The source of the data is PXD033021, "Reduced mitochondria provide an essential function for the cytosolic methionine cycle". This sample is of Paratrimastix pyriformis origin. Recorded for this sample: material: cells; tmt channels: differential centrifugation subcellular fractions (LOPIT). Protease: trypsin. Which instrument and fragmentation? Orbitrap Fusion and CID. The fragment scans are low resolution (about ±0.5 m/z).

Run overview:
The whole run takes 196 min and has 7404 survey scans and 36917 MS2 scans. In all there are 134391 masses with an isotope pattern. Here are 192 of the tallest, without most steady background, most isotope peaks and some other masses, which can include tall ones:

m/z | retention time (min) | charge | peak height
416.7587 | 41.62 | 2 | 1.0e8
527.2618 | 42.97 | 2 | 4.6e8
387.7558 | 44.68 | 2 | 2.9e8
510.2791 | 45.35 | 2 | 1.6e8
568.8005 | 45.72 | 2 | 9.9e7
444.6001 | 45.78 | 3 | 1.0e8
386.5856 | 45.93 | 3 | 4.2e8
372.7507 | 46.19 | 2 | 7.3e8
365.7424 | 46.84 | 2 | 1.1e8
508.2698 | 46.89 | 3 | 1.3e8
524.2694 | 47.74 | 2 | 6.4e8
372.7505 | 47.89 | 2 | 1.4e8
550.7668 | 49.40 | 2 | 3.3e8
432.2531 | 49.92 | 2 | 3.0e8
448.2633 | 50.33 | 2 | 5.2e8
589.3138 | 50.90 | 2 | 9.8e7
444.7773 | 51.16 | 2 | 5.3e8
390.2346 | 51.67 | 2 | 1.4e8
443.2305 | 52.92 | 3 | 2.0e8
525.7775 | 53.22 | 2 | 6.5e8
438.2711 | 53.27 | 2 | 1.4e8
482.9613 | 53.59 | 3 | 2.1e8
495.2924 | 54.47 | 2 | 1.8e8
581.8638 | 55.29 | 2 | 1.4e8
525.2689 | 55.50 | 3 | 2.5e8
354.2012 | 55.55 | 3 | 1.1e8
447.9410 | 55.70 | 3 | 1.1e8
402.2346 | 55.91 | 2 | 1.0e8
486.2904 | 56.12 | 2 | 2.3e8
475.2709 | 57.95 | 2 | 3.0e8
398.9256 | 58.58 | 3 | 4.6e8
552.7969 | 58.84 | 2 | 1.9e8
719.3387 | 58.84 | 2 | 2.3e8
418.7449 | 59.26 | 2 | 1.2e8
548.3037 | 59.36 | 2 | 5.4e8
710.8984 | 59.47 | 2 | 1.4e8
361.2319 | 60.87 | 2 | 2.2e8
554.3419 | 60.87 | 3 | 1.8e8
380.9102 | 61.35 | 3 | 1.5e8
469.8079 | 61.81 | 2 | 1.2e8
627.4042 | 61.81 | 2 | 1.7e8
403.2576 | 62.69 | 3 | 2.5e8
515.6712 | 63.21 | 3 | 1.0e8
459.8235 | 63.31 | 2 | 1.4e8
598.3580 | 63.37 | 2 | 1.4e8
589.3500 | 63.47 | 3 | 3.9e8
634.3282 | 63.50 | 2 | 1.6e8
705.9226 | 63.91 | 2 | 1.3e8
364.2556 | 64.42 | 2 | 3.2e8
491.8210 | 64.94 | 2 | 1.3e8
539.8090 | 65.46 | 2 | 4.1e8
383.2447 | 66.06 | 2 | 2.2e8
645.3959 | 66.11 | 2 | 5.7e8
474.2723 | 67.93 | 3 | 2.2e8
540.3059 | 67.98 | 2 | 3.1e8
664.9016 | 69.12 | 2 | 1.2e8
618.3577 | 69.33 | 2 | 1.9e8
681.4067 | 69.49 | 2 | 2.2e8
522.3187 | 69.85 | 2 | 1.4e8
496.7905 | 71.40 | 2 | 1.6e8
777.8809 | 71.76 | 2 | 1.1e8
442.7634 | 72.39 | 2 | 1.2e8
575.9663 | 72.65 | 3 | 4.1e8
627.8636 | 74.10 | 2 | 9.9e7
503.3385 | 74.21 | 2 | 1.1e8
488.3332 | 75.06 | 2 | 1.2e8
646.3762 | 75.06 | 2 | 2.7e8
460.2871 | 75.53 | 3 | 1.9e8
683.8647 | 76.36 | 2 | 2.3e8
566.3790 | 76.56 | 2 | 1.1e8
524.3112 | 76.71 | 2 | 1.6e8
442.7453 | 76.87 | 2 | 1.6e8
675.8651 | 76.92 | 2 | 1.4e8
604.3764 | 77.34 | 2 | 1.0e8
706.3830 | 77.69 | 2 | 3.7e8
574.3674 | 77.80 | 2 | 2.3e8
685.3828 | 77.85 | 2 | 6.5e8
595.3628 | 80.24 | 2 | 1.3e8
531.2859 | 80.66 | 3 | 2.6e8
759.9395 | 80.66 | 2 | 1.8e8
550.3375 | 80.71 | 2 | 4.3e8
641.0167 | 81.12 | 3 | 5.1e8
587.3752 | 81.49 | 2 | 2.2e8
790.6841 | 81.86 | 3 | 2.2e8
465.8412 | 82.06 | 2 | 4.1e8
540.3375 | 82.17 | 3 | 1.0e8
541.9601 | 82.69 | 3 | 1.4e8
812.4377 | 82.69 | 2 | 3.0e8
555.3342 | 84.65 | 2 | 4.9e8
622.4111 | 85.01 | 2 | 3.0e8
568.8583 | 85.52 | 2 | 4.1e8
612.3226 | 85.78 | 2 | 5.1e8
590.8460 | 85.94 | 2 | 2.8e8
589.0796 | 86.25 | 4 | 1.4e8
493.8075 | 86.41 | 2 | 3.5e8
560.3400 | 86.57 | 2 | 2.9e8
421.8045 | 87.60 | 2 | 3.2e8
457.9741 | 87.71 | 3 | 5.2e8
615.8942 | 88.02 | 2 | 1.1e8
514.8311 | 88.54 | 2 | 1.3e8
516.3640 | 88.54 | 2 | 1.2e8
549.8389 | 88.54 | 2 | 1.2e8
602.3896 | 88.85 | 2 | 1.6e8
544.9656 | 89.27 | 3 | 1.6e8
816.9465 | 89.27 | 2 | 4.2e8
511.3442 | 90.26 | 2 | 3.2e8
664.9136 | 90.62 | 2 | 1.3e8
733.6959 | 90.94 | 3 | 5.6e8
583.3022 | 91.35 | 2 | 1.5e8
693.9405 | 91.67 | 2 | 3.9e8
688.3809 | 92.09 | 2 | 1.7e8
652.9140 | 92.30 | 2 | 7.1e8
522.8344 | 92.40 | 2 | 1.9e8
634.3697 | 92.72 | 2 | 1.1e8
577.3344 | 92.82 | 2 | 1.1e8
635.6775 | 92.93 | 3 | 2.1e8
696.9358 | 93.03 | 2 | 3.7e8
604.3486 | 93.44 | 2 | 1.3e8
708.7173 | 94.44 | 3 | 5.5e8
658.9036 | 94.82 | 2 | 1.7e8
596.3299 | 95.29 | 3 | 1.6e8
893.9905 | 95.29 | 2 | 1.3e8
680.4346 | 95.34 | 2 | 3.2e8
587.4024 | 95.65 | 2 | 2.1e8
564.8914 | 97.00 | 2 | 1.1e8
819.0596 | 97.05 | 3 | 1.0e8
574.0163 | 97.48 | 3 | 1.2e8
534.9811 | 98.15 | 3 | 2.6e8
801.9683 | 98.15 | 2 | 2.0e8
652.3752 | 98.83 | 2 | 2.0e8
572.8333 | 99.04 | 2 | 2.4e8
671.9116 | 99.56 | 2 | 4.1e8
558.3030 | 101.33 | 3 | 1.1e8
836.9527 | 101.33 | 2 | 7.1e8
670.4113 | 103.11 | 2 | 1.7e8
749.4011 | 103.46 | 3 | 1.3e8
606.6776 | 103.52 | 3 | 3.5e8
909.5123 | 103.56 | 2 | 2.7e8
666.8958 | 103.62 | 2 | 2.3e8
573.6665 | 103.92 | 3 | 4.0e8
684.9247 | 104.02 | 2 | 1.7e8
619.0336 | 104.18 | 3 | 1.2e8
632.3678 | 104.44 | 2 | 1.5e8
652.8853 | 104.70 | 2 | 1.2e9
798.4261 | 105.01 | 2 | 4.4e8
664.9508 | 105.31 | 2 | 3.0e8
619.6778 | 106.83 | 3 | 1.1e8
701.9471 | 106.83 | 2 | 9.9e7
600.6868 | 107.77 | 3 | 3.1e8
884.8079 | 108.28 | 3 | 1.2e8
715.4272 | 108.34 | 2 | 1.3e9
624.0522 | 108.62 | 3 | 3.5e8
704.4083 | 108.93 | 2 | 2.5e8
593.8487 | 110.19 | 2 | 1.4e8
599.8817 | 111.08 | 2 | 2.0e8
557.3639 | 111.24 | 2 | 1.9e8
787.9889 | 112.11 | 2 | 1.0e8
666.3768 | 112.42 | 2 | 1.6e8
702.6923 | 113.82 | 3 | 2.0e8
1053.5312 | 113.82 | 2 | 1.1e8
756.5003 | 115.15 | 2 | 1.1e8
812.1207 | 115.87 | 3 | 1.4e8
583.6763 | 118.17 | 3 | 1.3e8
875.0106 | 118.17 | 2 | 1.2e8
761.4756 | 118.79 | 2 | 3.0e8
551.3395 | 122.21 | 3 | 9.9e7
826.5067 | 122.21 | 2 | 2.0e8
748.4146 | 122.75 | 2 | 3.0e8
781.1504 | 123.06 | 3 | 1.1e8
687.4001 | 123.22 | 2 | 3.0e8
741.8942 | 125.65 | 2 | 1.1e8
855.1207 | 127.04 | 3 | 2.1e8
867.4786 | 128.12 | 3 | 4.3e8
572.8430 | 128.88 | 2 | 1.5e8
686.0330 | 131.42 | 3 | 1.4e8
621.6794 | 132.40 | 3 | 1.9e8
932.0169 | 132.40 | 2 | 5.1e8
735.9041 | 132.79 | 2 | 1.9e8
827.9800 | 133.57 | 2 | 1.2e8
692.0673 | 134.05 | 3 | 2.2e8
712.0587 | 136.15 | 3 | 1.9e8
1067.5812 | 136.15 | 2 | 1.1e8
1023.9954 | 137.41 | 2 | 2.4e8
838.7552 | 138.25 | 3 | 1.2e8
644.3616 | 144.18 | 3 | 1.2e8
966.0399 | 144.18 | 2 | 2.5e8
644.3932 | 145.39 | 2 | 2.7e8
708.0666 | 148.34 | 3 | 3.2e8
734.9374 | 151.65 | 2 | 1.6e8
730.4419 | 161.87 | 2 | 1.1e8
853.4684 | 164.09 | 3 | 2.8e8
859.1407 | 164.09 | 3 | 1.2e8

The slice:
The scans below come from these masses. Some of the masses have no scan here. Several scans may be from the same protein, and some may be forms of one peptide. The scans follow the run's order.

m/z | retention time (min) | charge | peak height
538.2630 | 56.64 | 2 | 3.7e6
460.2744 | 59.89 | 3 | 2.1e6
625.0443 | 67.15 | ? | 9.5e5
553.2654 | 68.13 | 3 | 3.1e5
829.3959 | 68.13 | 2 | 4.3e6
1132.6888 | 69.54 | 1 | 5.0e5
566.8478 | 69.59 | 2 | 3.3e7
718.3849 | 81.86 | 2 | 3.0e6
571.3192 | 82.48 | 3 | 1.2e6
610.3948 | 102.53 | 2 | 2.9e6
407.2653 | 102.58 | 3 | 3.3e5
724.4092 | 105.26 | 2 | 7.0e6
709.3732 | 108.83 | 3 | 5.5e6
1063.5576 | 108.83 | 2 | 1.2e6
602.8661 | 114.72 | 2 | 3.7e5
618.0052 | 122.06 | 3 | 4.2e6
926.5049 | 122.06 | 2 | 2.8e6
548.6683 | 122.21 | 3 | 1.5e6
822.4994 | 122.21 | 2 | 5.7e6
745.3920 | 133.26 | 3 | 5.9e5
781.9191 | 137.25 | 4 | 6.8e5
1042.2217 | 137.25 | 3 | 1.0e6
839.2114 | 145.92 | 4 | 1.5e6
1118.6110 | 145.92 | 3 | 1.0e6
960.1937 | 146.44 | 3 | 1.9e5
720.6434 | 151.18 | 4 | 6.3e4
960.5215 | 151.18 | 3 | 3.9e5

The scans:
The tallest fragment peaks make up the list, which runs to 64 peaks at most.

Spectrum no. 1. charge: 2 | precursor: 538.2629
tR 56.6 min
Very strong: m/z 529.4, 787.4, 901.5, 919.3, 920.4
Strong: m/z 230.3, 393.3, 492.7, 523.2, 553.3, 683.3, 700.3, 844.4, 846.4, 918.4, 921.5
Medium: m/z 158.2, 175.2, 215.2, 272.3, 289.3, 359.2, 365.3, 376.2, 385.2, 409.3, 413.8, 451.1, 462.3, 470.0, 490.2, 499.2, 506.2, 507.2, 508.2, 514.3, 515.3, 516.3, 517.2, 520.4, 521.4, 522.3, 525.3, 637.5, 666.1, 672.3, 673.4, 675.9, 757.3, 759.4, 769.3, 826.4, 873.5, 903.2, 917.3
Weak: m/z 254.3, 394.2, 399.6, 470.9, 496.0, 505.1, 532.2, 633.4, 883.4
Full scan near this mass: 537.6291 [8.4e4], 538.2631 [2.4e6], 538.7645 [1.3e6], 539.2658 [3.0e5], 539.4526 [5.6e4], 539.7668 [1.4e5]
Candidate sequences:
1) (tmt)-YC(cam)FSGGR - very strong
What each peak is:
158.2 → y1-NH3
175.2 → y1
289.3 → y3
359.2 → y4-NH3
365.3 → a1
376.2 → y4
393.3 → b1
394.2 → b1+i
506.2 → y5-NH3
523.2 → y5
525.3 → a2
529.4 → prec-H2O^2
553.3 → b2
672.3 → a3
683.3 → y6
700.3 → b3
759.4 → a4
769.3 → b4-H2O
787.4 → b4
826.4 → b5-H2O
844.4 → b5
873.5 → a6
883.4 → b6-H2O
901.5 → b6

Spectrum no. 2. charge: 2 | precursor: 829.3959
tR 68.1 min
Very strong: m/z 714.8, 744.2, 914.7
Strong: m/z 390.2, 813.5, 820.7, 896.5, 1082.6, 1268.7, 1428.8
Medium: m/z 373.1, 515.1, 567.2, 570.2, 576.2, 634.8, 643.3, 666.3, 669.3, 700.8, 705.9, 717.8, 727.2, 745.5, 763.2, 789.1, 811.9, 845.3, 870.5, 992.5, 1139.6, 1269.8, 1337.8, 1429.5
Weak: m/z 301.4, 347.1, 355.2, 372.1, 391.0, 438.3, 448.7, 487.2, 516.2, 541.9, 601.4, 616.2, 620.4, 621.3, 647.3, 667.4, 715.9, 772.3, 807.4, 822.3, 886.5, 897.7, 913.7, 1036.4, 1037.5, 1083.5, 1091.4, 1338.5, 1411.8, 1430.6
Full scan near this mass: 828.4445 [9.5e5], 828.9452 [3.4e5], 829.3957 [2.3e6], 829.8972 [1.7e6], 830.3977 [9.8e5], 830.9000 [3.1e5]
Candidate sequences:
1) (tmt)-AHEVFTPAGEC(cam)PN - very strong
What each peak is:
301.4 → b1
372.1 → y3-H2O
373.1 → y3-NH3
390.2 → y3
438.3 → b2
567.2 → b3
576.2 → y5
634.8 → b10^2
647.3 → y6
666.3 → b4
667.4 → b4+i
705.9 → b11-H2O^2
714.8 → b11^2
744.2 → y7
813.5 → b5
820.7 → prec-H2O^2
845.3 → y8
886.5 → a6
896.5 → b6-H2O
897.7 → b6-H2O+i
914.7 → b6
992.5 → y9
1082.6 → b8
1083.5 → b8+i
1091.4 → y10
1139.6 → b9
1268.7 → b10
1269.8 → b10+i
1428.8 → b11

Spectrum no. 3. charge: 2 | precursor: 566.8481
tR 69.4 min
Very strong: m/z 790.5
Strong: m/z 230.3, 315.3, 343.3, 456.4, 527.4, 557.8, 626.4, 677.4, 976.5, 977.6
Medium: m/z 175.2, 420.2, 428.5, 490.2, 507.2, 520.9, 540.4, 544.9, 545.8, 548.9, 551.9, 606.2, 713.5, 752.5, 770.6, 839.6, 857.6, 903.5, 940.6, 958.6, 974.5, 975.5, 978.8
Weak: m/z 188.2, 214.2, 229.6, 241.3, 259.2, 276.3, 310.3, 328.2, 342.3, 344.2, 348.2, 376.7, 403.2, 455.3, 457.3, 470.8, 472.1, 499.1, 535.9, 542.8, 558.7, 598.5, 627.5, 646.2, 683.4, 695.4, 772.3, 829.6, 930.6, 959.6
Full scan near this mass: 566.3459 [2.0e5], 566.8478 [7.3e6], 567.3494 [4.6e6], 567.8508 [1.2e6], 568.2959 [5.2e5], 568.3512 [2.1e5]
Candidate sequences:
1) (tmt)-IIAVSGSTR - very strong
What each peak is:
175.2 → y1
259.2 → y2-NH3
315.3 → a1
343.3 → b1
403.2 → y4-NH3
420.2 → y4
456.4 → b2
457.3 → b2+i
490.2 → y5-NH3
507.2 → y5
527.4 → b3
557.8 → prec-H2O^2
606.2 → y6
626.4 → b4
627.5 → b4+i
677.4 → y7
695.4 → b5-H2O
713.5 → b5
752.5 → b6-H2O
770.6 → b6
790.5 → y8
829.6 → a7
839.6 → b7-H2O
857.6 → b7
940.6 → b8-H2O
958.6 → b8
959.6 → b8+i

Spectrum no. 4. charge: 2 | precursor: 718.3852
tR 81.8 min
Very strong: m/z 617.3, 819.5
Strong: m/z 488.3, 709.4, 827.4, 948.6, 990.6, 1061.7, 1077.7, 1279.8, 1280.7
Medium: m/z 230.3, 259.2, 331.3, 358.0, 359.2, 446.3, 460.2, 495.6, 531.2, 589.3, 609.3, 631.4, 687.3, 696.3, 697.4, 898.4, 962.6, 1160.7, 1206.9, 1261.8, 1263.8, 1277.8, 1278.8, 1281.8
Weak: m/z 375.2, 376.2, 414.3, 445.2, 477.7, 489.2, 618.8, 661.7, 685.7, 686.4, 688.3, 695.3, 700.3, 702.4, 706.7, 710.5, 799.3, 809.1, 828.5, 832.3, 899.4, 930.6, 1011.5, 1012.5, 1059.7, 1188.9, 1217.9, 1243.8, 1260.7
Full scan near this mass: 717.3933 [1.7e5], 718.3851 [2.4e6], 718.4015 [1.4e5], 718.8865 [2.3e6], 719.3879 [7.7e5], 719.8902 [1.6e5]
Candidate sequences:
1) (tmt)-EEEPLYAVTR - very strong
What each peak is:
259.2 → y2-NH3
331.3 → a1
359.2 → b1
375.2 → y3
446.3 → y4
460.2 → a2
488.3 → b2
489.2 → b2+i
589.3 → a3
609.3 → y5
617.3 → b3
686.4 → a4
696.3 → b4-H2O
697.4 → b4-H2O+i
709.4 → prec-H2O^2
819.5 → y7
827.4 → b5
828.5 → b5+i
930.6 → y8-H2O
948.6 → y8
962.6 → a6
990.6 → b6
1059.7 → y9-H2O
1061.7 → b7
1077.7 → y9
1160.7 → b8
1243.8 → b9-H2O
1261.8 → b9

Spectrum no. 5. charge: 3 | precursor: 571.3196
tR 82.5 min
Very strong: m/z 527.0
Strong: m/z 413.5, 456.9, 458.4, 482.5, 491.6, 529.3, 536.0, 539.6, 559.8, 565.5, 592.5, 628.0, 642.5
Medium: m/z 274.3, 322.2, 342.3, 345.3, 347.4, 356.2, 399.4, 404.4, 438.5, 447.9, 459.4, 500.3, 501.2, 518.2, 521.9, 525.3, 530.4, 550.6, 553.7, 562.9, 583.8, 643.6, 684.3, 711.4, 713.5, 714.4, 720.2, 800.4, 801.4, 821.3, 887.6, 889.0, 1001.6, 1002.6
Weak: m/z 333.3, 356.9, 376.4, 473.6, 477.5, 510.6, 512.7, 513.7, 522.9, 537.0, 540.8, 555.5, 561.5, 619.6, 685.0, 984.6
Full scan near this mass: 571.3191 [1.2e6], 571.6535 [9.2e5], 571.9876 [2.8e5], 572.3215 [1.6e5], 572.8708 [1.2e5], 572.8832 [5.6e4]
Candidate sequences:
1) (tmt)-AHSWNSSALAIAVR - very strong
What each peak is:
274.3 → y2
345.3 → y3
356.2 → b4^2
413.5 → b5^2
456.9 → b6^2
458.4 → y4
459.4 → y4+i
500.3 → b7^2
525.3 → b3
527.0 → b8-H2O^2
529.3 → y5
530.4 → y5+i
536.0 → b8^2
565.5 → prec-H2O^3
592.5 → b9^2
628.0 → b10^2
642.5 → y6
643.6 → y6+i
684.3 → b11^2
711.4 → b4
713.5 → y7
714.4 → y7+i
720.2 → b12^2
800.4 → y8
801.4 → y8+i
887.6 → y9
984.6 → y10-NH3
1001.6 → y10
1002.6 → y10+i

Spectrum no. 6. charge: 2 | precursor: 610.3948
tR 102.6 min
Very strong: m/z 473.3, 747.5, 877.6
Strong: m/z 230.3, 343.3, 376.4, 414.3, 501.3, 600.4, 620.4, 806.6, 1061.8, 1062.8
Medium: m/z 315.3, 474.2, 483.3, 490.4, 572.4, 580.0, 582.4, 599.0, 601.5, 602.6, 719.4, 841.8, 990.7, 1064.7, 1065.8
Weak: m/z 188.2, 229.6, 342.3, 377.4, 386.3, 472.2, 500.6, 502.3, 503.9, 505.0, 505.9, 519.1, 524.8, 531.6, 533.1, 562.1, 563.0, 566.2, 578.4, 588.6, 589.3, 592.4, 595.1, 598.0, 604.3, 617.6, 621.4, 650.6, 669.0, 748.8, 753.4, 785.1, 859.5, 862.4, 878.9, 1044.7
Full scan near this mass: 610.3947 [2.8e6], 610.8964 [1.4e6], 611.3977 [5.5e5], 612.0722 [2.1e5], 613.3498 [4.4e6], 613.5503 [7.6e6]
Candidate sequences:
1) (tmt)-IASVFPK(tmt) - very strong
What each peak is:
315.3 → a1
343.3 → b1
376.4 → y1
377.4 → y1+i
386.3 → a2
414.3 → b2
473.3 → y2 or a3
483.3 → b3-H2O
501.3 → b3
502.3 → b3+i
572.4 → a4
582.4 → b4-H2O
600.4 → b4
620.4 → y3
621.4 → y3+i
719.4 → y4
747.5 → b5
806.6 → y5
859.5 → y6-H2O
877.6 → y6

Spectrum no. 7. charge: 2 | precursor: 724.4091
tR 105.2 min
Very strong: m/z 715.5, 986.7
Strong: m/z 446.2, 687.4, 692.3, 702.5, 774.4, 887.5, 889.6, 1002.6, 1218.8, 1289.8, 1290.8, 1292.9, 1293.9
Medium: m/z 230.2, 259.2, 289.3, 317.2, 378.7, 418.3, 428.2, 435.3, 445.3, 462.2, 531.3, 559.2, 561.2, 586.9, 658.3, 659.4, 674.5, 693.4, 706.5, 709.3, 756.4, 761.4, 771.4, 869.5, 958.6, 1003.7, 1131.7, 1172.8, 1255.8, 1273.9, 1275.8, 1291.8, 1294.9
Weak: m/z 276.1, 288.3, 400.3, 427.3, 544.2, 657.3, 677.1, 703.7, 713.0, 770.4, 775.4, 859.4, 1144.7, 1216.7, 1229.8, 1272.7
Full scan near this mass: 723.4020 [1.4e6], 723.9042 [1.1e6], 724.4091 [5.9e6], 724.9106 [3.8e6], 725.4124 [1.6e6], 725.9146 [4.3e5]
Candidate sequences:
1) (tmt)-SEIQSLVWTR - very strong
What each peak is:
259.2 → y2-NH3
276.1 → y2
289.3 → a1
317.2 → b1
418.3 → a2
428.2 → b2-H2O
445.3 → y3-NH3 or y7^2
446.2 → b2
462.2 → y3
531.3 → a3
544.2 → y4-NH3
559.2 → b3
561.2 → y4
657.3 → y5-NH3
659.4 → a4
674.5 → y5
687.4 → b4
715.5 → prec-H2O^2
756.4 → b5-H2O
761.4 → y6
774.4 → b5
775.4 → b5+i
869.5 → b6-H2O
887.5 → b6
889.6 → y7
958.6 → a7
986.7 → b7
1002.6 → y8
1003.7 → y8+i
1131.7 → y9
1144.7 → a8
1172.8 → b8
1255.8 → b9-H2O
1273.9 → b9

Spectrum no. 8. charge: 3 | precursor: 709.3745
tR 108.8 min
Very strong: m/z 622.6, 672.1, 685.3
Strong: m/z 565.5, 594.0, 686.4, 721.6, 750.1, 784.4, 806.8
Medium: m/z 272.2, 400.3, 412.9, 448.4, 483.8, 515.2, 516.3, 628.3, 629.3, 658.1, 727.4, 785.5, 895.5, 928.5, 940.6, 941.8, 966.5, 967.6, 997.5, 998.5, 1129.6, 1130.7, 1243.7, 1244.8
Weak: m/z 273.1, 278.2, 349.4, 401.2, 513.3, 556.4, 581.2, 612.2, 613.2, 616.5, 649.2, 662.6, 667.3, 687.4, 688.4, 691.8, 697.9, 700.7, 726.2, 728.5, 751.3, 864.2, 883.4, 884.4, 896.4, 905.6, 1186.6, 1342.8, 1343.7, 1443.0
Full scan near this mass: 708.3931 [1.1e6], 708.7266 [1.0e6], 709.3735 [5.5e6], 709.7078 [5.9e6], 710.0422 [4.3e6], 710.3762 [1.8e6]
Candidate sequences:
1) (tmt)-GPVEDPAAYGGVVGIDQPR - very strong
What each peak is:
272.2 → y2
400.3 → y3
401.2 → y3+i
412.9 → b6^2
448.4 → b7^2
483.8 → b8^2
515.2 → y4
516.3 → y4+i
556.4 → b9-H2O^2
565.5 → b9^2
594.0 → b10^2
612.2 → b4
616.5 → y12^2
622.6 → b11^2
628.3 → y5
629.3 → y5+i
667.3 → y6-H2O
672.1 → b12^2
685.3 → y6
686.4 → y6+i
721.6 → b13^2
727.4 → b5
728.5 → b5+i
750.1 → b14^2
784.4 → y7
785.5 → y7+i
806.8 → b15^2
864.2 → b16^2
883.4 → y8
895.5 → b7
896.4 → b7+i
940.6 → y9
966.5 → b8
967.6 → b8+i
997.5 → y10
1129.6 → b9
1130.7 → b9+i
1186.6 → b10
1243.7 → b11
1342.8 → b12

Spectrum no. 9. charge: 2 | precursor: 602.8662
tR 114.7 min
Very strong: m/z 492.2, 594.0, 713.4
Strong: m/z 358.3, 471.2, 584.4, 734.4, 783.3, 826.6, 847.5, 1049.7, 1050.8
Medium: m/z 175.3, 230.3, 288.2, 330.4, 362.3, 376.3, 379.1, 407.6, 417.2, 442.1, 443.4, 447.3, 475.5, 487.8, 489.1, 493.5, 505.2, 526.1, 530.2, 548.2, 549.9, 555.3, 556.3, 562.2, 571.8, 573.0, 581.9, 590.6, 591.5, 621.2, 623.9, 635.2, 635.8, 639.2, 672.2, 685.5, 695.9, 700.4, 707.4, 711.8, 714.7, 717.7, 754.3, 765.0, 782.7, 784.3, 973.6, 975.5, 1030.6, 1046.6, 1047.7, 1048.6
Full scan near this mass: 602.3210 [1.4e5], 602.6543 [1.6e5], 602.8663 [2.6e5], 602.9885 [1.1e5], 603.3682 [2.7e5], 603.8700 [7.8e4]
Candidate sequences:
1) (tmt)-QIIEIFGR - very strong
What each peak is:
358.3 → b1
379.1 → y3
443.4 → a2
471.2 → b2
492.2 → y4
584.4 → b3
594.0 → prec-H2O^2
621.2 → y5
713.4 → b4
734.4 → y6
826.6 → b5
847.5 → y7
973.6 → b6
1030.6 → b7

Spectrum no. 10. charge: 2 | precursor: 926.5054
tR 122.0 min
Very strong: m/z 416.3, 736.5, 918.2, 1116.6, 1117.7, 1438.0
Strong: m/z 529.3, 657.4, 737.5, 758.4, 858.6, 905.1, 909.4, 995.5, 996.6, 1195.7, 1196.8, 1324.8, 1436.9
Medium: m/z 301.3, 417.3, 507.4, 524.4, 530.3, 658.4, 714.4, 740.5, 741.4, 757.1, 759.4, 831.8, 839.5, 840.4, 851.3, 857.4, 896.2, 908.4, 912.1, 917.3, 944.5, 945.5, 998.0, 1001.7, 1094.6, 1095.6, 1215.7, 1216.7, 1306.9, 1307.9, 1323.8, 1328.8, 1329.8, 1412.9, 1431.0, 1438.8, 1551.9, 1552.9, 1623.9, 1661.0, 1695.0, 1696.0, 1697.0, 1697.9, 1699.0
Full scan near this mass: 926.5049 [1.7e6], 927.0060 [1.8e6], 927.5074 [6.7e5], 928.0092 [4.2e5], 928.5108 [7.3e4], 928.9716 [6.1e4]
Candidate sequences:
1) (tmt)-ADIQTVSGDVITTFR - very strong
What each peak is:
301.3 → b1
416.3 → b2
417.3 → b2+i
507.4 → y4-NH3
524.4 → y4
529.3 → b3
530.3 → b3+i
657.4 → b4
658.4 → b4+i
736.5 → y6
737.5 → y6+i
740.5 → b5-H2O
758.4 → b5
759.4 → b5+i
839.5 → b6-H2O
851.3 → y7
857.4 → b6
908.4 → y8
917.3 → prec-H2O^2
944.5 → b7
995.5 → y9
1001.7 → b8
1094.6 → y10
1116.6 → b9
1195.7 → y11
1215.7 → b10
1323.8 → y12
1328.8 → b11
1412.9 → b12-NH3
1436.9 → y13
1551.9 → y14
1661.0 → b14-NH3

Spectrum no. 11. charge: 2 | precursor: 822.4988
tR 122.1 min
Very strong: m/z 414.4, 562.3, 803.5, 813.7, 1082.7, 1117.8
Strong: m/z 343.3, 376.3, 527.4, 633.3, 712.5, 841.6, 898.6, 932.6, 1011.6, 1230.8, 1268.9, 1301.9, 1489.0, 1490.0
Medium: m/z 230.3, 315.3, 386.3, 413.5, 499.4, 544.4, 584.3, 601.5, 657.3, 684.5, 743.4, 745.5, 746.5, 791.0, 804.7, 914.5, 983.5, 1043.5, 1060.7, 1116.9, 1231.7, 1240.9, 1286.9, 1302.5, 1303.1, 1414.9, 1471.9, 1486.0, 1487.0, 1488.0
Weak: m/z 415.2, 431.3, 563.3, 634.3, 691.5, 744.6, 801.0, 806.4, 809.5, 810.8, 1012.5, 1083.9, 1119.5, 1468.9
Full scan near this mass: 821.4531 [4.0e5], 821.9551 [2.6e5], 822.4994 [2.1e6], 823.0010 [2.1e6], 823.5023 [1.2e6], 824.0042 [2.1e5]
Candidate sequences:
1) (tmt)-LALGQEGLAWK(tmt) - very strong
What each peak is:
315.3 → a1
343.3 → b1
376.3 → y1
386.3 → a2
414.4 → b2
415.2 → b2+i
499.4 → a3
527.4 → b3
544.4 → y2-H2O
562.3 → y2
563.3 → y2+i
584.3 → b4
633.3 → y3
634.3 → y3+i
684.5 → a5
712.5 → b5
746.5 → y4
803.5 → y5
804.7 → y5+i
813.7 → prec-H2O^2
841.6 → b6
898.6 → b7
914.5 → y6-H2O
932.6 → y6
1011.6 → b8
1012.5 → b8+i
1060.7 → y7
1082.7 → b9
1083.9 → b9+i
1117.8 → y8
1230.8 → y9
1231.7 → y9+i
1268.9 → b10
1301.9 → y10

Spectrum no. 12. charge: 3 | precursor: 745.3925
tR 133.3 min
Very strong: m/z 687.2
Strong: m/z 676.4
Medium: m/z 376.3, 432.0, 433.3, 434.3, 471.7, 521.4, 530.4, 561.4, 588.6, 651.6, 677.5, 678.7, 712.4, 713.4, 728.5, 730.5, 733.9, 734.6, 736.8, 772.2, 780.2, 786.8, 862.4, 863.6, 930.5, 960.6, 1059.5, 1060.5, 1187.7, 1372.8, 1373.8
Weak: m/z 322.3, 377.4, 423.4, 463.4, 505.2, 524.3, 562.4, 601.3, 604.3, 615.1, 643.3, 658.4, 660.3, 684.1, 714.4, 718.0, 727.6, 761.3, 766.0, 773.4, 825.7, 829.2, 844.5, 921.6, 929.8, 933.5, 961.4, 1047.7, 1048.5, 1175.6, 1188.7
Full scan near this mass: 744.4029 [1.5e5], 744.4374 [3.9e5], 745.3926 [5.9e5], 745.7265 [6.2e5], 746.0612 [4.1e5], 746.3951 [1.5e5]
Candidate sequences:
1) (tmt)-NWLESTVQNAWDQGK(tmt) - very strong
What each peak is:
376.3 → y1
377.4 → y1+i
432.0 → y5^2
433.3 → y2
434.3 → y2+i
521.4 → b7-H2O^2
524.3 → y7^2
561.4 → y3
562.4 → y3+i
651.6 → b9^2
658.4 → y4-H2O
676.4 → y4
677.5 → y4+i
687.2 → b10^2
780.2 → b11^2
862.4 → y5
933.5 → y6
960.6 → b6
961.4 → b6+i
1047.7 → y7
1059.5 → b7
1060.5 → b7+i
1175.6 → y8
1187.7 → b8
1188.7 → b8+i
1372.8 → b10
1373.8 → b10+i

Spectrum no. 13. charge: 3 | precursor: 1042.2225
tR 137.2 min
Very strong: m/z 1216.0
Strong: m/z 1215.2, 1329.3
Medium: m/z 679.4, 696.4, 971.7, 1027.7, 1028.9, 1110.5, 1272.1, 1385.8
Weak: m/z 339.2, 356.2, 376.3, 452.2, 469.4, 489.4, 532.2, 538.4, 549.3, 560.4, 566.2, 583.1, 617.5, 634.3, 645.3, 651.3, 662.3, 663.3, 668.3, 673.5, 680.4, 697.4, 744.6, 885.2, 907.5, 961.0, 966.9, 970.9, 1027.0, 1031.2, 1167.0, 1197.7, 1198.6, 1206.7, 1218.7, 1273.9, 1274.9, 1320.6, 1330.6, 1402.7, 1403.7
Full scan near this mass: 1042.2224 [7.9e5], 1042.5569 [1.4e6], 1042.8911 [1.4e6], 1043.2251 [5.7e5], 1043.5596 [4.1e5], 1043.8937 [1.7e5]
Candidate sequences:
1) LNQLNLPLYDGDYEAAHGLPADAIALK(tmt) - very strong
What each peak is:
356.2 → b3
469.4 → b4
560.4 → y3
566.2 → b5-NH3
679.4 → b6-NH3
680.4 → b6-NH3+i
696.4 → b6
697.4 → b6+i
744.6 → y5
966.9 → y25^3
970.9 → y17^2
1027.7 → y8
1028.9 → y18^2
1110.5 → y19^2
1215.2 → y21^2
1272.1 → y22^2

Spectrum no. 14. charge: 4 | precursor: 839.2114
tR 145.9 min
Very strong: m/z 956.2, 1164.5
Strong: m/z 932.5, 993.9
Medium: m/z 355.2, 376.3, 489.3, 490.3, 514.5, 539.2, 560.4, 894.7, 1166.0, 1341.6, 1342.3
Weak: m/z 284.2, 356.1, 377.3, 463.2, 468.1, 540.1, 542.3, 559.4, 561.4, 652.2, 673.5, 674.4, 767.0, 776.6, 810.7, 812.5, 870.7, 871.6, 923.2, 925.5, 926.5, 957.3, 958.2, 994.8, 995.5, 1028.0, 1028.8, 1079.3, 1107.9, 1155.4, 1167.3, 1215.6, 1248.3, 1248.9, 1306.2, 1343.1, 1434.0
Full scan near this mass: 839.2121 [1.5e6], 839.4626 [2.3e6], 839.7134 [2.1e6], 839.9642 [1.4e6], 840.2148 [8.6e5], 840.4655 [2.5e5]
Candidate sequences:
1) (tmt)-LNQLNLPLYDGDYEAAHGLPADAIALK(tmt) - strong
What each peak is:
376.3 → y1
377.3 → y1+i
489.3 → y2
490.3 → y2+i
514.5 → y8^2
542.3 → y3-H2O
560.4 → y3
561.4 → y3+i
673.5 → y4
674.4 → y4+i
810.7 → y21^3
812.5 → b5
925.5 → b6
1164.5 → b19^2
1306.2 → b22^2
1341.6 → b23^2

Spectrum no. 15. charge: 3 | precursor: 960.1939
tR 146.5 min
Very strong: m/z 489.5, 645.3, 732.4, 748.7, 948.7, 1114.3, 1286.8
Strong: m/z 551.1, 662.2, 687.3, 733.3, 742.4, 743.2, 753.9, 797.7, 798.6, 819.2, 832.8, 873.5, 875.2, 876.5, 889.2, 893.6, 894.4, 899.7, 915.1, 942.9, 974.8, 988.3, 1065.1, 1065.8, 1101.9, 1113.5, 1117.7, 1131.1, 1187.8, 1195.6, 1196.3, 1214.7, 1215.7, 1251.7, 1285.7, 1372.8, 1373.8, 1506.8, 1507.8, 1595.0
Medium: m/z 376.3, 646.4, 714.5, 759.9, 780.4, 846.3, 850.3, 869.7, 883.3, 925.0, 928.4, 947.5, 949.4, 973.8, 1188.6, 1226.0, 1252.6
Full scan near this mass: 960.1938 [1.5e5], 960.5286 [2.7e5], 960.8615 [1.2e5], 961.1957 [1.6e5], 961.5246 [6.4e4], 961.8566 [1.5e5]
Candidate sequences:
1) (tmt)-LAEC(cam)DGILIASPEYNASISGVLK(tmt) - very strong
What each peak is:
376.3 → y1
489.5 → y2
645.3 → y4
646.4 → y4+i
687.3 → b11^2
714.5 → y5-H2O
753.9 → y12^2
797.7 → y13^2
832.8 → y14^2
1065.1 → b18-H2O^2
1117.7 → y9
1195.6 → b21^2
1214.7 → b9
1215.7 → b9+i
1285.7 → b10
1372.8 → b11
1373.8 → b11+i
1506.8 → y12
1507.8 → y12+i

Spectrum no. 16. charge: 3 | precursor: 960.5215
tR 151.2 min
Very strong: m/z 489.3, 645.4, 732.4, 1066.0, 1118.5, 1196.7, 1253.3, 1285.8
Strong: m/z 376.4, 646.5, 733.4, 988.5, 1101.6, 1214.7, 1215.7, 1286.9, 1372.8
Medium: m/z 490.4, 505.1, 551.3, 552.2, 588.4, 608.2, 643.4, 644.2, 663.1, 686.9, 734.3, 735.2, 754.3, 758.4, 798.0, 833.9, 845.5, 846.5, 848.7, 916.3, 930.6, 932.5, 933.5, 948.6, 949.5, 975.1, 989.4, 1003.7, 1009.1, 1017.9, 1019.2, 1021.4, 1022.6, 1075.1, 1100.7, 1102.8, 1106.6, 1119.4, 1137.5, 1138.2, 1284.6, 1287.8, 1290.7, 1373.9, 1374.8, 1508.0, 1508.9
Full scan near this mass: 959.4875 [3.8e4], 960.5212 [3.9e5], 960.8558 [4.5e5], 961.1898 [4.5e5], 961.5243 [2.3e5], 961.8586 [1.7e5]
Against scan 15, this peptide measures about 0.98 Da heavier. The peaks in common include scan 15's b10, b11, b11^2, y1, y2, y4, y12^2 and y13^2.
Candidate sequences:
1) (tmt)-LAEC(cam)DGILIASPEYN(deam)ASISGVLK(tmt) - strong
What each peak is:
376.4 → y1
489.3 → y2
490.4 → y2+i
588.4 → y3
645.4 → y4
646.5 → y4+i
686.9 → b11^2
732.4 → y5
733.4 → y5+i
754.3 → y12^2
798.0 → y13^2
833.9 → y14^2
845.5 → y6
932.5 → y7
933.5 → y7+i
988.5 → b7
989.4 → b7+i
1003.7 → y8
1009.1 → b17-H2O^2
1017.9 → b17^2
1100.7 → y9-H2O
1101.6 → b8 or y9-NH3
1118.5 → b19^2 or y9
1137.5 → b20-H2O^2
1214.7 → b9
1215.7 → b9+i
1285.8 → b10
1286.9 → b10+i
1372.8 → b11
1373.9 → b11+i
1508.0 → y12
1508.9 → y12+i

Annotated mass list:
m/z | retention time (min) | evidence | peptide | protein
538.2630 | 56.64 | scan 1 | (tmt)-YC(cam)FSGGR | Tryptophanyl-tRNA synthetase (A0ABQ8UFU8)
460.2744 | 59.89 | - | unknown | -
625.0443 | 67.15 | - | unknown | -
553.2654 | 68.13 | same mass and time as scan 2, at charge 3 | (tmt)-AHEVFTPAGEC(cam)PN | NADPH-dependent oxidoreductase (A0ABQ8UXJ1)
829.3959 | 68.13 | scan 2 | (tmt)-AHEVFTPAGEC(cam)PN | NADPH-dependent oxidoreductase (A0ABQ8UXJ1)
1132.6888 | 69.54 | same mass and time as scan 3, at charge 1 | (tmt)-IIAVSGSTR | NADPH-dependent oxidoreductase (A0ABQ8UXJ1)
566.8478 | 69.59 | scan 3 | (tmt)-IIAVSGSTR | NADPH-dependent oxidoreductase (A0ABQ8UXJ1)
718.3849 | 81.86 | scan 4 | (tmt)-EEEPLYAVTR | Tryptophanyl-tRNA synthetase (A0ABQ8UFU8)
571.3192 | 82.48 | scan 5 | (tmt)-AHSWNSSALAIAVR | NADPH-dependent oxidoreductase (A0ABQ8UXJ1)
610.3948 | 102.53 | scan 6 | (tmt)-IASVFPK(tmt) | Man1/Src1-like C-terminal domain-containing protein (A0ABQ8UGJ0)
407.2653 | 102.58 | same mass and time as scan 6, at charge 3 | (tmt)-IASVFPK(tmt) | Man1/Src1-like C-terminal domain-containing protein (A0ABQ8UGJ0)
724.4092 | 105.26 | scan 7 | (tmt)-SEIQSLVWTR | FACT complex subunit SSRP1 (A0ABQ8UTF3)
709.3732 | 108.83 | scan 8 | (tmt)-GPVEDPAAYGGVVGIDQPR | Man1/Src1-like C-terminal domain-containing protein (A0ABQ8UGJ0)
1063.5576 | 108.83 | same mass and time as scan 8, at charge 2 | (tmt)-GPVEDPAAYGGVVGIDQPR | Man1/Src1-like C-terminal domain-containing protein (A0ABQ8UGJ0)
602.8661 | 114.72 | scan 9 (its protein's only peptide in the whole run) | (tmt)-QIIEIFGR | Hydrolase (A0ABQ8UR22) (rests on one peptide)
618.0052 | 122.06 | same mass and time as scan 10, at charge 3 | (tmt)-ADIQTVSGDVITTFR | FACT complex subunit SSRP1 (A0ABQ8UTF3)
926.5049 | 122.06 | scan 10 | (tmt)-ADIQTVSGDVITTFR | FACT complex subunit SSRP1 (A0ABQ8UTF3)
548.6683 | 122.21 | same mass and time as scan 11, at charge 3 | (tmt)-LALGQEGLAWK(tmt) | FACT complex subunit SSRP1 (A0ABQ8UTF3)
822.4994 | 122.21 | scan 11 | (tmt)-LALGQEGLAWK(tmt) | FACT complex subunit SSRP1 (A0ABQ8UTF3)
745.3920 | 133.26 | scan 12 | (tmt)-NWLESTVQNAWDQGK(tmt) | Man1/Src1-like C-terminal domain-containing protein (A0ABQ8UGJ0)
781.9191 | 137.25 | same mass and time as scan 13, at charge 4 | LNQLNLPLYDGDYEAAHGLPADAIALK(tmt) | NADPH-dependent oxidoreductase (A0ABQ8UXJ1)
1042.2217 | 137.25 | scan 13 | LNQLNLPLYDGDYEAAHGLPADAIALK(tmt) | NADPH-dependent oxidoreductase (A0ABQ8UXJ1)
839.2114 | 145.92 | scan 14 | (tmt)-LNQLNLPLYDGDYEAAHGLPADAIALK(tmt) | NADPH-dependent oxidoreductase (A0ABQ8UXJ1)
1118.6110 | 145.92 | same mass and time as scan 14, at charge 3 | (tmt)-LNQLNLPLYDGDYEAAHGLPADAIALK(tmt) | NADPH-dependent oxidoreductase (A0ABQ8UXJ1)
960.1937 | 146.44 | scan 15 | (tmt)-LAEC(cam)DGILIASPEYNASISGVLK(tmt) | NADPH-dependent oxidoreductase (A0ABQ8UXJ1)
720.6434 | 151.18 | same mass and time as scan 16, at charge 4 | (tmt)-LAEC(cam)DGILIASPEYN(deam)ASISGVLK(tmt) | NADPH-dependent oxidoreductase (A0ABQ8UXJ1)
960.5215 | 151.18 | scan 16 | (tmt)-LAEC(cam)DGILIASPEYN(deam)ASISGVLK(tmt) | NADPH-dependent oxidoreductase (A0ABQ8UXJ1)

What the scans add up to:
- Scans 1 and 4: 2 peptides of Tryptophanyl-tRNA synthetase (PAPYR_6245, A0ABQ8UFU8). These scans cover residues 180-189 and 255-261 of its 364 residues.
- Scans 2, 3, 5, 13, 14, 15 and 16: 5 peptides of NADPH-dependent oxidoreductase (PAPYR_896, A0ABQ8UXJ1). These scans cover residues 4-26, 40-66, 69-91 and 162-174 of its 201 residues.
- Scans 6, 8 and 12: 3 peptides of Man1/Src1-like C-terminal domain-containing protein (PAPYR_8339, A0ABQ8UGJ0). These scans cover residues 350-356, 431-445 and 767-785 of its 850 residues.
- Scans 7, 10 and 11: 3 peptides of FACT complex subunit SSRP1 (PAPYR_2412, A0ABQ8UTF3). These scans cover residues 42-52, 65-74 and 237-251 of its 668 residues.